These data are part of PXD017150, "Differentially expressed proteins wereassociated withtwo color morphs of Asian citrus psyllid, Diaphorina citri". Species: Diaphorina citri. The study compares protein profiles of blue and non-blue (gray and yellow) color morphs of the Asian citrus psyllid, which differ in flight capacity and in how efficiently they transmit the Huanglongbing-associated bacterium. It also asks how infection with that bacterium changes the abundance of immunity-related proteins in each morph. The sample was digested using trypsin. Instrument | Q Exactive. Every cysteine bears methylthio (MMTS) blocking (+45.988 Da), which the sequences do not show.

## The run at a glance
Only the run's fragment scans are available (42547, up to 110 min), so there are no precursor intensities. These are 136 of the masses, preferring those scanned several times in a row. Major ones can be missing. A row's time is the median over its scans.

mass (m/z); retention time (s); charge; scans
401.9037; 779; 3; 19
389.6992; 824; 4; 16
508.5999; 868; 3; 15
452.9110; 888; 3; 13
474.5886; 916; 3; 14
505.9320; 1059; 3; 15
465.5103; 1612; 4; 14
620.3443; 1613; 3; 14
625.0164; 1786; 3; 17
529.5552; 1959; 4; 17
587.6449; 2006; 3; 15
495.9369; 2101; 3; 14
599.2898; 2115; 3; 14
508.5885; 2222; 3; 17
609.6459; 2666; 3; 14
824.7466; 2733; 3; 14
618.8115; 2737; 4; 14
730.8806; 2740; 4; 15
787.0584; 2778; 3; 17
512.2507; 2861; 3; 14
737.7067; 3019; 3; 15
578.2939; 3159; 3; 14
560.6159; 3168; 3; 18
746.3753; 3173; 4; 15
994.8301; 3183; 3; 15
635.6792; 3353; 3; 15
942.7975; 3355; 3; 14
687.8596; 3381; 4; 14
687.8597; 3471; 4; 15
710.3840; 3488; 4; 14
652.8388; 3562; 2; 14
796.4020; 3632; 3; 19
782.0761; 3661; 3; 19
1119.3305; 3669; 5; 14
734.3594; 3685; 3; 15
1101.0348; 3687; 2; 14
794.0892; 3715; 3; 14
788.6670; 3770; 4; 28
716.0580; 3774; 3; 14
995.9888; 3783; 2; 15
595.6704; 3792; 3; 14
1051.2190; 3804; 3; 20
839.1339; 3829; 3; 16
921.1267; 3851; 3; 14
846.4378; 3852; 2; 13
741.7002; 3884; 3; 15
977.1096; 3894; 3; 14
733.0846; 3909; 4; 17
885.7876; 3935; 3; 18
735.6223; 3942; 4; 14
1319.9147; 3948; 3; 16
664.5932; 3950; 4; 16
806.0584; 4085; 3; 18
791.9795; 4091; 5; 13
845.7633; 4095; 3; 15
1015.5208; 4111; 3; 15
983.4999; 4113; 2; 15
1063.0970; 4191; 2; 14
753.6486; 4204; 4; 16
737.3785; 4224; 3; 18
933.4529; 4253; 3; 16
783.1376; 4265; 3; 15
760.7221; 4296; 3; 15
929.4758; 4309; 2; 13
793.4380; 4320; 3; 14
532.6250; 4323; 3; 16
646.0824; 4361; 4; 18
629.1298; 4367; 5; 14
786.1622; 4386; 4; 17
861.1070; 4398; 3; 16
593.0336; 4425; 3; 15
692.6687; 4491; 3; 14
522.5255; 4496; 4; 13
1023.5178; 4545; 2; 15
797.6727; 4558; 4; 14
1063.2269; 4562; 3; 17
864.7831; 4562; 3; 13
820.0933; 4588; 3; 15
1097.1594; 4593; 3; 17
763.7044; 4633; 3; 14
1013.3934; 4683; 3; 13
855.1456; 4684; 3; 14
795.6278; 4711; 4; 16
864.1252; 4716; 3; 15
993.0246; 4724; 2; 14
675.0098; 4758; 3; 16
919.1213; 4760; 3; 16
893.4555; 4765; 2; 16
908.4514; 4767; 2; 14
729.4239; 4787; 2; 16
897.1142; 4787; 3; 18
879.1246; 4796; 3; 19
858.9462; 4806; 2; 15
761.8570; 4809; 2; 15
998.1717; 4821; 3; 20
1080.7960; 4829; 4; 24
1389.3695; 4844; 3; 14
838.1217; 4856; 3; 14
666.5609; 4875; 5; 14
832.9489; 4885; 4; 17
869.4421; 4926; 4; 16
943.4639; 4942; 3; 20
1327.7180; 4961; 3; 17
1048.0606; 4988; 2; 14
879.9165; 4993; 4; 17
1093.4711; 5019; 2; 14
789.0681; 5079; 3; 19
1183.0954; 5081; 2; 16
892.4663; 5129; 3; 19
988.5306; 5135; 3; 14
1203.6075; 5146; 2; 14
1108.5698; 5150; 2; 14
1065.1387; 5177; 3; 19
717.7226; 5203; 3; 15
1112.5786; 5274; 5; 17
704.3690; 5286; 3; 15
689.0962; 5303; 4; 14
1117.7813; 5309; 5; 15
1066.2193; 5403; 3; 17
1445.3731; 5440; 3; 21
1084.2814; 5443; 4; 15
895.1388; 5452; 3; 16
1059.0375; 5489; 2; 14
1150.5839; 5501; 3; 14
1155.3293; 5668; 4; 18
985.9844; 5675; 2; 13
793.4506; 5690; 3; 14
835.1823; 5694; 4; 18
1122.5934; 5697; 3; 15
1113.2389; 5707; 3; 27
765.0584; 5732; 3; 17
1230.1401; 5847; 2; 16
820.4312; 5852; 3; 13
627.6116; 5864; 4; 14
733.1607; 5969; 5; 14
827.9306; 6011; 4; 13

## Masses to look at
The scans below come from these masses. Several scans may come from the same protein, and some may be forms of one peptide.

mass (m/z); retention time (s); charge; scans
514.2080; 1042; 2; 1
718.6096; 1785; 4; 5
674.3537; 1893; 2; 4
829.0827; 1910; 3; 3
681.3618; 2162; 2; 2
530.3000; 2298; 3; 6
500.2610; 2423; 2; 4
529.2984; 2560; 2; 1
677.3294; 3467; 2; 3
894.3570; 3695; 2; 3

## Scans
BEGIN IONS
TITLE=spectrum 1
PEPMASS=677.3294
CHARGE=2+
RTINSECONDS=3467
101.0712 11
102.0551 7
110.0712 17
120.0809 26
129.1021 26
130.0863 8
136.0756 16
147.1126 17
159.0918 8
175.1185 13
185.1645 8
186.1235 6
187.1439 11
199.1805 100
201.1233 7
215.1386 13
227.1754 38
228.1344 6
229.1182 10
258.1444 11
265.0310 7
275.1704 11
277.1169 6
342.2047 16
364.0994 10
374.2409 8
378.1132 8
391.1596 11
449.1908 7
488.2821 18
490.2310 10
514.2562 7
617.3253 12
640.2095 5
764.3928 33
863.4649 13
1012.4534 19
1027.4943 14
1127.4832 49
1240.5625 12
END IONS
Peak identities: 101.0712 is imm(Q), 102.0551 is imm(E), 120.0809 is imm(F), 129.1021 is y1-H2O, 130.0863 is y1-NH3, 147.1126 is y1, 199.1805 is a2, 201.1233 is int. LD-CO, 227.1754 is b2, 228.1344 is int. VQ, 229.1182 is int. LD, 258.1444 is y2-NH3, 265.0310 is int. DC, 275.1704 is y2, 277.1169 is int. FE, 342.2047 is b3, 364.0994 is int. DCV, 374.2409 is y3, 378.1132 is int. LDC, 391.1596 is int. FEN, 488.2821 is y4, 490.2310 is int. VFEN, 617.3253 is y5, 764.3928 is y6, 863.4649 is y7, 1012.4534 is y8, 1127.4832 is y9, 1240.5625 is y10
Rank 1: ILDCVFENVQK
Match probability: 0.99
From: Uncharacterized protein LOC103522187 isoform X2 (LOC103522187, A0A1S3DQI6)

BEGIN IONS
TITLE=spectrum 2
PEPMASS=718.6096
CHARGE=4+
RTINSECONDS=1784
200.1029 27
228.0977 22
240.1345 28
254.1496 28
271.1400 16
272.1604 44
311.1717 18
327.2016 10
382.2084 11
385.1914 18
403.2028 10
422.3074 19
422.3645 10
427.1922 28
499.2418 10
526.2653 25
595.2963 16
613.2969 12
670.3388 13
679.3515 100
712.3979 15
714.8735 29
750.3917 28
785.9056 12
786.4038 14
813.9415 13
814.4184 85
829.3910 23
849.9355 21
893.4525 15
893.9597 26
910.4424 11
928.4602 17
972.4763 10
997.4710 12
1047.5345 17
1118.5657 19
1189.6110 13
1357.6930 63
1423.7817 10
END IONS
Peak identities: 200.1029 is int. AGA, 240.1345 is int. AAP, 254.1496 is b3-H2O, 271.1400 is int. AGAA, 272.1604 is b3, 311.1717 is int. AAAP, 382.2084 is int. PAAAA, 385.1914 is b4-H2O, 403.2028 is b4, 427.1922 is int. PSGGGA, 595.2963 is y11++, 670.3388 is y13-H2O++, 679.3515 is y13++, 714.8735 is y14++, 750.3917 is y15++, 785.9056 is y16++, 786.4038 is y16++ M+1, 814.4184 is y17++, 829.3910 is b10, 849.9355 is y18++, 893.4525 is y19++, 893.9597 is y19++ M+1, 910.4424 is b11-H2O, 928.4602 is b11, 972.4763 is y21++, 997.4710 is b12-H2O, 1047.5345 is y9, 1118.5657 is y10, 1189.6110 is y11, 1357.6930 is y13
Rank 1: LASMPSGGGAVSASAGAAAPAAAAEEGKKEEK
Match probability: 0.90
From: Large ribosomal subunit protein P2 (LOC103516225, Q0PXX2)

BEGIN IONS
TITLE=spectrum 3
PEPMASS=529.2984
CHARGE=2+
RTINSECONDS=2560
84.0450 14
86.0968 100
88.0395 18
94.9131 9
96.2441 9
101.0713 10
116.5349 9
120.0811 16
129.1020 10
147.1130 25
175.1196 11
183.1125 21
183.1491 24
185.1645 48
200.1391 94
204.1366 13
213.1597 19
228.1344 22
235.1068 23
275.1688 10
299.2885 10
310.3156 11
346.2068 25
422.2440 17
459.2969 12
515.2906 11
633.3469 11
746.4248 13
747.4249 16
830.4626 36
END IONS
Peak identities: 84.0450 is imm(E-H2O), 86.0968 is imm(L/I), 129.1020 is y1-H2O, 147.1130 is y1, 200.1391 is a2, 204.1366 is y2, 228.1344 is b2, 275.1688 is y3, 346.2068 is y4, 459.2969 is y5, 830.4626 is y8
Rank 1: NLEEIIAAGK
Match probability: 0.99
From: Large ribosomal subunit protein P2 (LOC103516225, Q0PXX2)

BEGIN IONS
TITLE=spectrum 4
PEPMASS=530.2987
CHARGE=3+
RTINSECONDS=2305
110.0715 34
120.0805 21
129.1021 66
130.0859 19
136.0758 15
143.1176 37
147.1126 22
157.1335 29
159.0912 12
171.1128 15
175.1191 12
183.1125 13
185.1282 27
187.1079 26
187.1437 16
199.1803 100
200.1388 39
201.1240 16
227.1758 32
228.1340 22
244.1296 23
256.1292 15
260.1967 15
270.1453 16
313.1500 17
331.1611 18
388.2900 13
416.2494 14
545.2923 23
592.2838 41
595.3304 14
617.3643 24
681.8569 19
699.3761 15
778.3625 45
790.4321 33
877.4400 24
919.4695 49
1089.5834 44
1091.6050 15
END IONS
Peak identities: 129.1021 is y1-H2O, 130.0859 is y1-NH3, 147.1126 is y1, 199.1803 is a2, 227.1758 is b2, 244.1296 is int. SVG, 260.1967 is y2, 331.1611 is int. SSVG, 388.2900 is y3, 545.2923 is y10++, 681.8569 is y13++, 790.4321 is y7, 919.4695 is y8, 1089.5834 is y10
Rank 1: ILSSVGIESDAEKLK
Match probability: 0.99
From: Large ribosomal subunit protein P2 (LOC103516225, Q0PXX2)

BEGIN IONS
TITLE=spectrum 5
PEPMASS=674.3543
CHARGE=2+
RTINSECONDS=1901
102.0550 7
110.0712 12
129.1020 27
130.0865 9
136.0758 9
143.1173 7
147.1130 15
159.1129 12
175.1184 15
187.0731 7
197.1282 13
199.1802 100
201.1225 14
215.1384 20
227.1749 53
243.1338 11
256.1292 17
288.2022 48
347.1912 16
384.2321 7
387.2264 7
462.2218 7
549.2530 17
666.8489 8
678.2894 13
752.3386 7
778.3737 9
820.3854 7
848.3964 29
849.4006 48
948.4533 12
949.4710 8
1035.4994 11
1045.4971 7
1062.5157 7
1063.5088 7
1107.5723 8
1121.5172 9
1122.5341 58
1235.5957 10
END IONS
Compared with scan 4, the neutral mass is about 241.18 Da lighter. The peaks in common include that scan's b2 and y1. Moved by the same mass: that scan's y7 to 549.2530 (y5 here), y8 to 678.2894 (y6 here), y10 to 848.3964 (y8 here).
Peak identities: 102.0550 is imm(E), 129.1020 is y1-H2O, 130.0865 is y1-NH3, 147.1130 is y1, 199.1802 is a2, 227.1749 is b2, 347.1912 is y3, 462.2218 is y4, 549.2530 is y5, 678.2894 is y6, 848.3964 is y8, 1121.5172 is y11
Rank 1: ILSSVGIESDAEK
Match probability: 0.99
From: Large ribosomal subunit protein P2 (LOC103516225, Q0PXX2)

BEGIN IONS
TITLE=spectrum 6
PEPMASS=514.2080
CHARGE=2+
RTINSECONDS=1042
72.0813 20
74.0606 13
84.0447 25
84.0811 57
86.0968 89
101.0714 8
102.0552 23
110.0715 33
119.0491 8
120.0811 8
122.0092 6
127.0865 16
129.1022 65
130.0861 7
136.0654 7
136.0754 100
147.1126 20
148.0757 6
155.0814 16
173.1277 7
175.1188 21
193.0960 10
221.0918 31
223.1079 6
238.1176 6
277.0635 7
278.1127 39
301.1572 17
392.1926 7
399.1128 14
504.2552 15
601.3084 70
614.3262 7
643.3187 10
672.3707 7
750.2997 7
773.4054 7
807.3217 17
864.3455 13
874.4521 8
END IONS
Peak identities: 136.0754 is imm(Y), 175.1188 is y1, 193.0960 is a2, 221.0918 is b2, 278.1127 is b3, 301.1572 is y6++, 504.2552 is y5, 601.3084 is y6, 750.2997 is y7, 807.3217 is y8, 864.3455 is y9
Rank 1: YGGCPGSANR
Match probability: 0.99
From: Kunitz-type serine protease inhibitor As-fr-19-like (LOC103506436, A0A3Q0ISF6)

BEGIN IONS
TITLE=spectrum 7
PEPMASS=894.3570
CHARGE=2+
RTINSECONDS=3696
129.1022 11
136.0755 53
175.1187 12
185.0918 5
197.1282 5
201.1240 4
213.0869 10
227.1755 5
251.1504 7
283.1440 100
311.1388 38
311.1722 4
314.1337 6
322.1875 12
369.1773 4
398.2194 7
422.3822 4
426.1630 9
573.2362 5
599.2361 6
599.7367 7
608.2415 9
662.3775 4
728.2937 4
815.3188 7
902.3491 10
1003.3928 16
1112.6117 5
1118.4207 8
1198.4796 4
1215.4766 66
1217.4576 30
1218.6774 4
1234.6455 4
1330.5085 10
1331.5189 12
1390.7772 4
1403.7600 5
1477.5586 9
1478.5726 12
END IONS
Peak identities: 136.0755 is imm(Y), 175.1187 is y1, 185.0918 is int. DP-CO, 213.0869 is int. DP, 283.1440 is a2, 311.1388 is b2, 314.1337 is int. PDT, 322.1875 is y2, 426.1630 is int. YFD, 573.2362 is b4, 599.2361 is y10-H2O++, 599.7367 is y10-NH3++, 608.2415 is y10++, 728.2937 is y5, 815.3188 is y6, 902.3491 is y7, 1003.3928 is y8, 1118.4207 is y9, 1215.4766 is y10, 1330.5085 is y11, 1331.5189 is y11 M+1, 1477.5586 is y12, 1478.5726 is y12 M+1
Rank 1: FYFDPDTSSCQEFR
Match probability: 0.99
From: Kunitz-type serine protease inhibitor As-fr-19-like (LOC103506436, A0A3Q0ISF6)

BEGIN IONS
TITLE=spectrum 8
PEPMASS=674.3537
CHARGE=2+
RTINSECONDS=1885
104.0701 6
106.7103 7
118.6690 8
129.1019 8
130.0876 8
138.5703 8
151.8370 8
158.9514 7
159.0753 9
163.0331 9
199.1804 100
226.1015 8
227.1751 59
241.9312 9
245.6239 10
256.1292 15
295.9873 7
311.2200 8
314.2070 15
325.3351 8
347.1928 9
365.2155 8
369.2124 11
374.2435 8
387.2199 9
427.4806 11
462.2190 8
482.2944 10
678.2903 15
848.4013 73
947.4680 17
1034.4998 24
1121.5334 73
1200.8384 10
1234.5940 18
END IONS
Same precursor as scan 5 and at about the same time. Recurring here: that scan's b2, y3, y4, y6, y8 and y11.
Peak identities: 129.1019 is y1-H2O, 130.0876 is y1-NH3, 199.1804 is a2, 227.1751 is b2, 314.2070 is b3, 347.1928 is y3, 462.2190 is y4, 482.2944 is b5-H2O, 678.2903 is y6, 848.4013 is y8, 947.4680 is y9, 1034.4998 is y10, 1121.5334 is y11
Rank 1: ILSSVGIESDAEK
Match probability: 0.99
From: Large ribosomal subunit protein P2 (LOC103516225, Q0PXX2)

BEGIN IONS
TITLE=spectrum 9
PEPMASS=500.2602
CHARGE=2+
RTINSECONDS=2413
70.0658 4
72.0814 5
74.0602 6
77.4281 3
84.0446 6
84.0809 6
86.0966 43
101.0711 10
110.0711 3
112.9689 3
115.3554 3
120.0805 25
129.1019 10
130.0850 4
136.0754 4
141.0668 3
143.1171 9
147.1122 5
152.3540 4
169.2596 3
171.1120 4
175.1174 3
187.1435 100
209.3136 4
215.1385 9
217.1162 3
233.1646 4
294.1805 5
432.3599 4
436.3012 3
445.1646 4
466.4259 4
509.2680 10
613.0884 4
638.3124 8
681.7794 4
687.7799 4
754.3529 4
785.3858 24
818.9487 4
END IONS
Peak identities: 74.0602 is a1, 84.0446 is imm(E-H2O), 84.0809 is imm(K-NH3), 86.0966 is imm(L/I), 120.0805 is imm(F), 129.1019 is y1-H2O, 130.0850 is y1-NH3, 147.1122 is y1, 187.1435 is a2, 215.1385 is b2, 294.1805 is y2, 509.2680 is y5, 638.3124 is y6, 785.3858 is y7
Rank 1: TLFESAGFK
Match probability: 0.98
From: Uncharacterized protein LOC103522187 isoform X2 (LOC103522187, A0A1S3DQI6)

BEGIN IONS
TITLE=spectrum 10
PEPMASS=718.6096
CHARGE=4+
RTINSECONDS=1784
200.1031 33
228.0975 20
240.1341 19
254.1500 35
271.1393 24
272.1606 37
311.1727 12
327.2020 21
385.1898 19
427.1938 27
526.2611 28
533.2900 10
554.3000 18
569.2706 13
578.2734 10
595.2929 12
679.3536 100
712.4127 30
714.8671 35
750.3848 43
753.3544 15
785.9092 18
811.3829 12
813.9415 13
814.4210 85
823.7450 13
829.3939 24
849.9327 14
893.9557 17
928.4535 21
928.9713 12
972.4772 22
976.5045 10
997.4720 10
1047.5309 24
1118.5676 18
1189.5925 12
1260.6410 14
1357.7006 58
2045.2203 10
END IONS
The same precursor as scan 2 and at about the same time. The peaks in common include scan 2's y13, y13++, y14++, y15++, y16++, y17++, y18++ and y21++.
Peak identities: 200.1031 is int. AGA, 240.1341 is int. AAP, 254.1500 is b3-H2O, 271.1393 is int. AGAA, 272.1606 is b3, 311.1727 is int. AAAP, 385.1898 is b4-H2O, 427.1938 is int. PSGGGA, 533.2900 is y4, 569.2706 is b6-H2O, 679.3536 is y13++, 714.8671 is y14++, 750.3848 is y15++, 785.9092 is y16++, 811.3829 is b10-H2O, 814.4210 is y17++, 823.7450 is y28+++, 829.3939 is b10, 849.9327 is y18++, 928.4535 is b11, 928.9713 is y20++, 972.4772 is y21++, 976.5045 is y8, 997.4720 is b12-H2O, 1047.5309 is y9, 1118.5676 is y10, 1189.5925 is y11, 1260.6410 is y12, 1357.7006 is y13
Rank 1: LASMPSGGGAVSASAGAAAPAAAAEEGKKEEK
Match probability: 0.99
From: Large ribosomal subunit protein P2 (LOC103516225, Q0PXX2)

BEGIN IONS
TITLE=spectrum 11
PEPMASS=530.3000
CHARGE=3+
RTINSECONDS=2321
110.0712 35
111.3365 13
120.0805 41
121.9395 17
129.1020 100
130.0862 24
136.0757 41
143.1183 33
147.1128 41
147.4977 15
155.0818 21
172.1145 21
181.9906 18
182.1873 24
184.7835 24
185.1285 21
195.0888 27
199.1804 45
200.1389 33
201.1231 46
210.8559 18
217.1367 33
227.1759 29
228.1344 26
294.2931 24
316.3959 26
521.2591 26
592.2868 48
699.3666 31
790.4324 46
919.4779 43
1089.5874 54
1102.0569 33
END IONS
Same precursor as scan 4 and at about the same time. Recurring here: scan 4's b2, y1, y7, y8 and y10.
Peak identities: 129.1020 is y1-H2O, 130.0862 is y1-NH3, 147.1128 is y1, 199.1804 is a2, 227.1759 is b2, 790.4324 is y7, 919.4779 is y8, 1089.5874 is y10
Rank 1: ILSSVGIESDAEKLK
Match probability: 0.90
From: Large ribosomal subunit protein P2 (LOC103516225, Q0PXX2)

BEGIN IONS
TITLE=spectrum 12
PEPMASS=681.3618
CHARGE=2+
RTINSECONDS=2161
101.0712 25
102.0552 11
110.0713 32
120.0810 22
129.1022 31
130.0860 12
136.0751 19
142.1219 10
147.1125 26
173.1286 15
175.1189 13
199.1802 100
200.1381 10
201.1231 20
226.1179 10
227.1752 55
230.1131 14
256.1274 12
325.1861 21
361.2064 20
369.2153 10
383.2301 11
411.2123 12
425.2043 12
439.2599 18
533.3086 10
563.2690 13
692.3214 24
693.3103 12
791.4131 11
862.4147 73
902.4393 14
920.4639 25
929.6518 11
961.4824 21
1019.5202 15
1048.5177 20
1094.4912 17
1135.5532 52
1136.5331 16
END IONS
Against scan 5, the neutral mass is about 14.02 Da heavier. Shared peaks include that scan's b2 and y1. Shifted by that mass: that scan's y3 to 361.2064, y5 to 563.2690, y8 to 862.4147, y11 to 1135.5532.
Peak identities: 102.0552 is imm(E), 129.1022 is y1-H2O, 130.0860 is y1-NH3, 147.1125 is y1, 173.1286 is int. LS-CO, 199.1802 is a2, 201.1231 is int. LS, 227.1752 is b2, 361.2064 is y3, 383.2301 is b4-H2O, 563.2690 is y5, 862.4147 is y8, 961.4824 is y9, 1048.5177 is y10, 1135.5532 is y11
Rank 1: ILSSVGIESDAE[+14.0157]K
Match probability: 0.85
From: Large ribosomal subunit protein P2 (LOC103516225, Q0PXX2)

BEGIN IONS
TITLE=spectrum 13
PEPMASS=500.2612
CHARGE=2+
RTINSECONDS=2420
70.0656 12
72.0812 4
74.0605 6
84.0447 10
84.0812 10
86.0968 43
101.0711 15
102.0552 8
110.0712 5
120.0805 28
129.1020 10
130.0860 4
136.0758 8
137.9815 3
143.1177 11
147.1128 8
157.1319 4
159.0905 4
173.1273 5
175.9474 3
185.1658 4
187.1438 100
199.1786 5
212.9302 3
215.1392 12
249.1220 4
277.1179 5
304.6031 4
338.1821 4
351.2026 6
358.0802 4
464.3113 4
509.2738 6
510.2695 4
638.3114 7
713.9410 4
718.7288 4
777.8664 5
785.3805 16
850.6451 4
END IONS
The same precursor as scan 9 and at about the same time. Recurring here: that scan's b2, y1, y5, y6 and y7.
Peak identities: 74.0605 is a1, 84.0447 is imm(E-H2O), 84.0812 is imm(K-NH3), 86.0968 is imm(L/I), 102.0552 is imm(E), 120.0805 is imm(F), 129.1020 is y1-H2O, 130.0860 is y1-NH3, 147.1128 is y1, 187.1438 is a2, 215.1392 is b2, 249.1220 is int. FE-CO, 277.1179 is int. FE, 351.2026 is y3, 509.2738 is y5, 638.3114 is y6, 785.3805 is y7
Rank 1: TLFESAGFK
Match probability: 0.99
From: Uncharacterized protein LOC103522187 isoform X2 (LOC103522187, A0A1S3DQI6)

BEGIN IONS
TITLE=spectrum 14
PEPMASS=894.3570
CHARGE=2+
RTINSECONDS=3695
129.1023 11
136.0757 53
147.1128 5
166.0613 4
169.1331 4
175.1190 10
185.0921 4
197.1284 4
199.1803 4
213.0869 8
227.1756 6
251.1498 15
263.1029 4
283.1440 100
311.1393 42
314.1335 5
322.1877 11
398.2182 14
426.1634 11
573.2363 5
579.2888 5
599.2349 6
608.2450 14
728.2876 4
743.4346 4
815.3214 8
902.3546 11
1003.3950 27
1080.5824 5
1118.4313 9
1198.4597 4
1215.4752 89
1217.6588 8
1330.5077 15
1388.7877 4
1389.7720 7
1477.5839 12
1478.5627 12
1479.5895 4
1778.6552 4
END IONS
Same precursor as scan 7 and at about the same time. Shared peaks include scan 7's y6, y7, y8, y9, y10, y10++, y11 and y12.
Peak identities: 136.0757 is imm(Y), 175.1190 is y1, 185.0921 is int. DP-CO, 213.0869 is int. DP, 263.1029 is int. FD, 283.1440 is a2, 311.1393 is b2, 314.1335 is int. PDT, 322.1877 is y2, 573.2363 is b4, 579.2888 is y4, 599.2349 is y10-H2O++, 608.2450 is y10++, 728.2876 is y5, 815.3214 is y6, 902.3546 is y7, 1003.3950 is y8, 1118.4313 is y9, 1198.4597 is y10-NH3, 1215.4752 is y10, 1330.5077 is y11, 1477.5839 is y12
Rank 1: FYFDPDTSSCQEFR
Match probability: 0.99
From: Kunitz-type serine protease inhibitor As-fr-19-like (LOC103506436, A0A3Q0ISF6)

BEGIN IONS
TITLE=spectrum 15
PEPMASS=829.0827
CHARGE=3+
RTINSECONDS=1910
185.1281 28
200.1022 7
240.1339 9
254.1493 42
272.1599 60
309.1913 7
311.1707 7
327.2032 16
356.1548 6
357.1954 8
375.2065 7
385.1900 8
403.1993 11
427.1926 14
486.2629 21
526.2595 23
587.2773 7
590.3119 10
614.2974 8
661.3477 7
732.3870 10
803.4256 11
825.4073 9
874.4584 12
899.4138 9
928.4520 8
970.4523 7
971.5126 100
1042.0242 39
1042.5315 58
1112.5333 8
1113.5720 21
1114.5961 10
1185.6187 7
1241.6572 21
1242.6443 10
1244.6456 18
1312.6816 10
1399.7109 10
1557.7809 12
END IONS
Relative to scan 2, the neutral mass is about 386.18 Da lighter. Shared peaks include scan 2's b3, b4 and b11. Moved by the same mass, divided by the ion's charge: scan 2's y9 to 661.3477 (y6 here), y10 to 732.3870 (y7 here), y11 to 803.4256 (y8 here), y13 to 971.5126 (y10 here), y13++ to 486.2629 (y10++ here).
Peak identities: 185.1281 is b2, 200.1022 is int. AGA, 240.1339 is int. AAP, 254.1493 is b3-H2O, 272.1599 is b3, 311.1707 is int. AAAP, 356.1548 is int. PSGGG, 375.2065 is a4, 385.1900 is b4-H2O, 403.1993 is b4, 427.1926 is int. PSGGGA, 486.2629 is y10++, 590.3119 is y5, 661.3477 is y6, 732.3870 is y7, 803.4256 is y8, 874.4584 is y9, 928.4520 is b11, 971.5126 is y10, 1042.0242 is y25++, 1042.5315 is y25++ M+1, 1312.6816 is y15, 1399.7109 is y16, 1557.7809 is y18
Rank 1: LASMPSGGGAVSASAGAAAPAAAAEEGKK
Match probability: 0.99
From: Large ribosomal subunit protein P2 (LOC103516225, Q0PXX2)

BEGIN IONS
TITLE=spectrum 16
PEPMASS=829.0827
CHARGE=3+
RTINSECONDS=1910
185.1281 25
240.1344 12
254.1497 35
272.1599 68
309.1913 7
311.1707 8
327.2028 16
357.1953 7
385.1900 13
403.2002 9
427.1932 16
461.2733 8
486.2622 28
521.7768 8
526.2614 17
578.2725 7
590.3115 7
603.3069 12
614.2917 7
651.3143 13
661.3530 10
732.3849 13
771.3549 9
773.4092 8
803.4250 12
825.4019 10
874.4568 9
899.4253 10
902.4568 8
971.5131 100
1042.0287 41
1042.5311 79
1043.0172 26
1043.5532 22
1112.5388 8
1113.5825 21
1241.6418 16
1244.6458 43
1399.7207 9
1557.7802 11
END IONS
Same precursor as scan 15 and at about the same time. Shared peaks include that scan's y7, y8, y9, y10, y10++, y16, y18 and y25++.
Peak identities: 185.1281 is b2, 240.1344 is int. AAP, 254.1497 is b3-H2O, 272.1599 is b3, 311.1707 is int. AAAP, 385.1900 is b4-H2O, 403.2002 is b4, 427.1932 is int. PSGGGA, 461.2733 is y4, 486.2622 is y10++, 521.7768 is y11++, 590.3115 is y5, 661.3530 is y6, 732.3849 is y7, 803.4250 is y8, 874.4568 is y9, 971.5131 is y10, 1042.0287 is y25++, 1042.5311 is y25++ M+1, 1113.5825 is y12, 1241.6418 is y14, 1399.7207 is y16, 1557.7802 is y18
Rank 1: LASMPSGGGAVSASAGAAAPAAAAEEGKK
Match probability: 0.99
From: Large ribosomal subunit protein P2 (LOC103516225, Q0PXX2)

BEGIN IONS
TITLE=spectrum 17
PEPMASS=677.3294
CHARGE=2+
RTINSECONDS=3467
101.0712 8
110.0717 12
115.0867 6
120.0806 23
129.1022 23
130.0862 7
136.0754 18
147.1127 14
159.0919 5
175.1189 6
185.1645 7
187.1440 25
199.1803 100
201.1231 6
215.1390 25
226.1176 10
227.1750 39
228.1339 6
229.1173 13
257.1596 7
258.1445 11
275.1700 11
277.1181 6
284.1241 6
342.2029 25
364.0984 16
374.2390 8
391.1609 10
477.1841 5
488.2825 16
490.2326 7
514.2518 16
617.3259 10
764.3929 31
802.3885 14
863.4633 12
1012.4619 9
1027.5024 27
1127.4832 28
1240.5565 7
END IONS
The same precursor as scan 1 and at about the same time. The peaks in common include that scan's y3, y4, y5, y6, y7, y8, y9 and y10.
Peak identities: 101.0712 is imm(Q), 120.0806 is imm(F), 129.1022 is y1-H2O, 130.0862 is y1-NH3, 147.1127 is y1, 199.1803 is a2, 201.1231 is int. LD-CO, 227.1750 is b2, 228.1339 is int. VQ, 229.1173 is int. LD, 257.1596 is y2-H2O, 258.1445 is y2-NH3, 275.1700 is y2, 277.1181 is int. FE, 342.2029 is b3, 364.0984 is int. DCV, 374.2390 is y3, 391.1609 is int. FEN, 477.1841 is int. LDCV, 488.2825 is y4, 490.2326 is int. VFEN, 617.3259 is y5, 764.3929 is y6, 863.4633 is y7, 1012.4619 is y8, 1127.4832 is y9, 1240.5565 is y10
Rank 1: ILDCVFENVQK
Match probability: 0.99
From: Uncharacterized protein LOC103522187 isoform X2 (LOC103522187, A0A1S3DQI6)

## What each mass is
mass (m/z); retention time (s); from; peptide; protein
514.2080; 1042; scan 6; YGGCPGSANR; Kunitz-type serine protease inhibitor As-fr-19-like (A0A3Q0ISF6)
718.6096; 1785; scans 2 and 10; LASMPSGGGAVSASAGAAAPAAAAEEGKKEEK; Large ribosomal subunit protein P2 (Q0PXX2)
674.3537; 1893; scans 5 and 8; ILSSVGIESDAEK; Large ribosomal subunit protein P2 (Q0PXX2)
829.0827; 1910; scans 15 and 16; LASMPSGGGAVSASAGAAAPAAAAEEGKK; Large ribosomal subunit protein P2 (Q0PXX2)
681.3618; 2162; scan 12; ILSSVGIESDAE[+14.0157]K; Large ribosomal subunit protein P2 (Q0PXX2)
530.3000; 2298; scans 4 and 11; ILSSVGIESDAEKLK; Large ribosomal subunit protein P2 (Q0PXX2)
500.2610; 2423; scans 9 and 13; TLFESAGFK; Uncharacterized protein LOC103522187 isoform X2 (A0A1S3DQI6)
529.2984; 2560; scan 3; NLEEIIAAGK; Large ribosomal subunit protein P2 (Q0PXX2)
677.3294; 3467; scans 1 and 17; ILDCVFENVQK; Uncharacterized protein LOC103522187 isoform X2 (A0A1S3DQI6)
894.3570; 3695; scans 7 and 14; FYFDPDTSSCQEFR; Kunitz-type serine protease inhibitor As-fr-19-like (A0A3Q0ISF6)

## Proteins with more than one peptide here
- Scans 1, 9, 13 and 17: 2 peptides of Uncharacterized protein LOC103522187 isoform X2 (LOC103522187, A0A1S3DQI6). These scans cover residues 57-67 and 93-101 of its 134 residues.
- Scans 2, 3, 4, 5, 8, 10, 11, 12, 15 and 16: 5 peptides of Large ribosomal subunit protein P2 (LOC103516225, Q0PXX2). These scans cover residues 26-40, 50-59 and 62-93 of its 114 residues.
- Scans 6, 7 and 14: 2 peptides of Kunitz-type serine protease inhibitor As-fr-19-like (LOC103506436, A0A3Q0ISF6). These scans cover residues 57-80 of its 132 residues.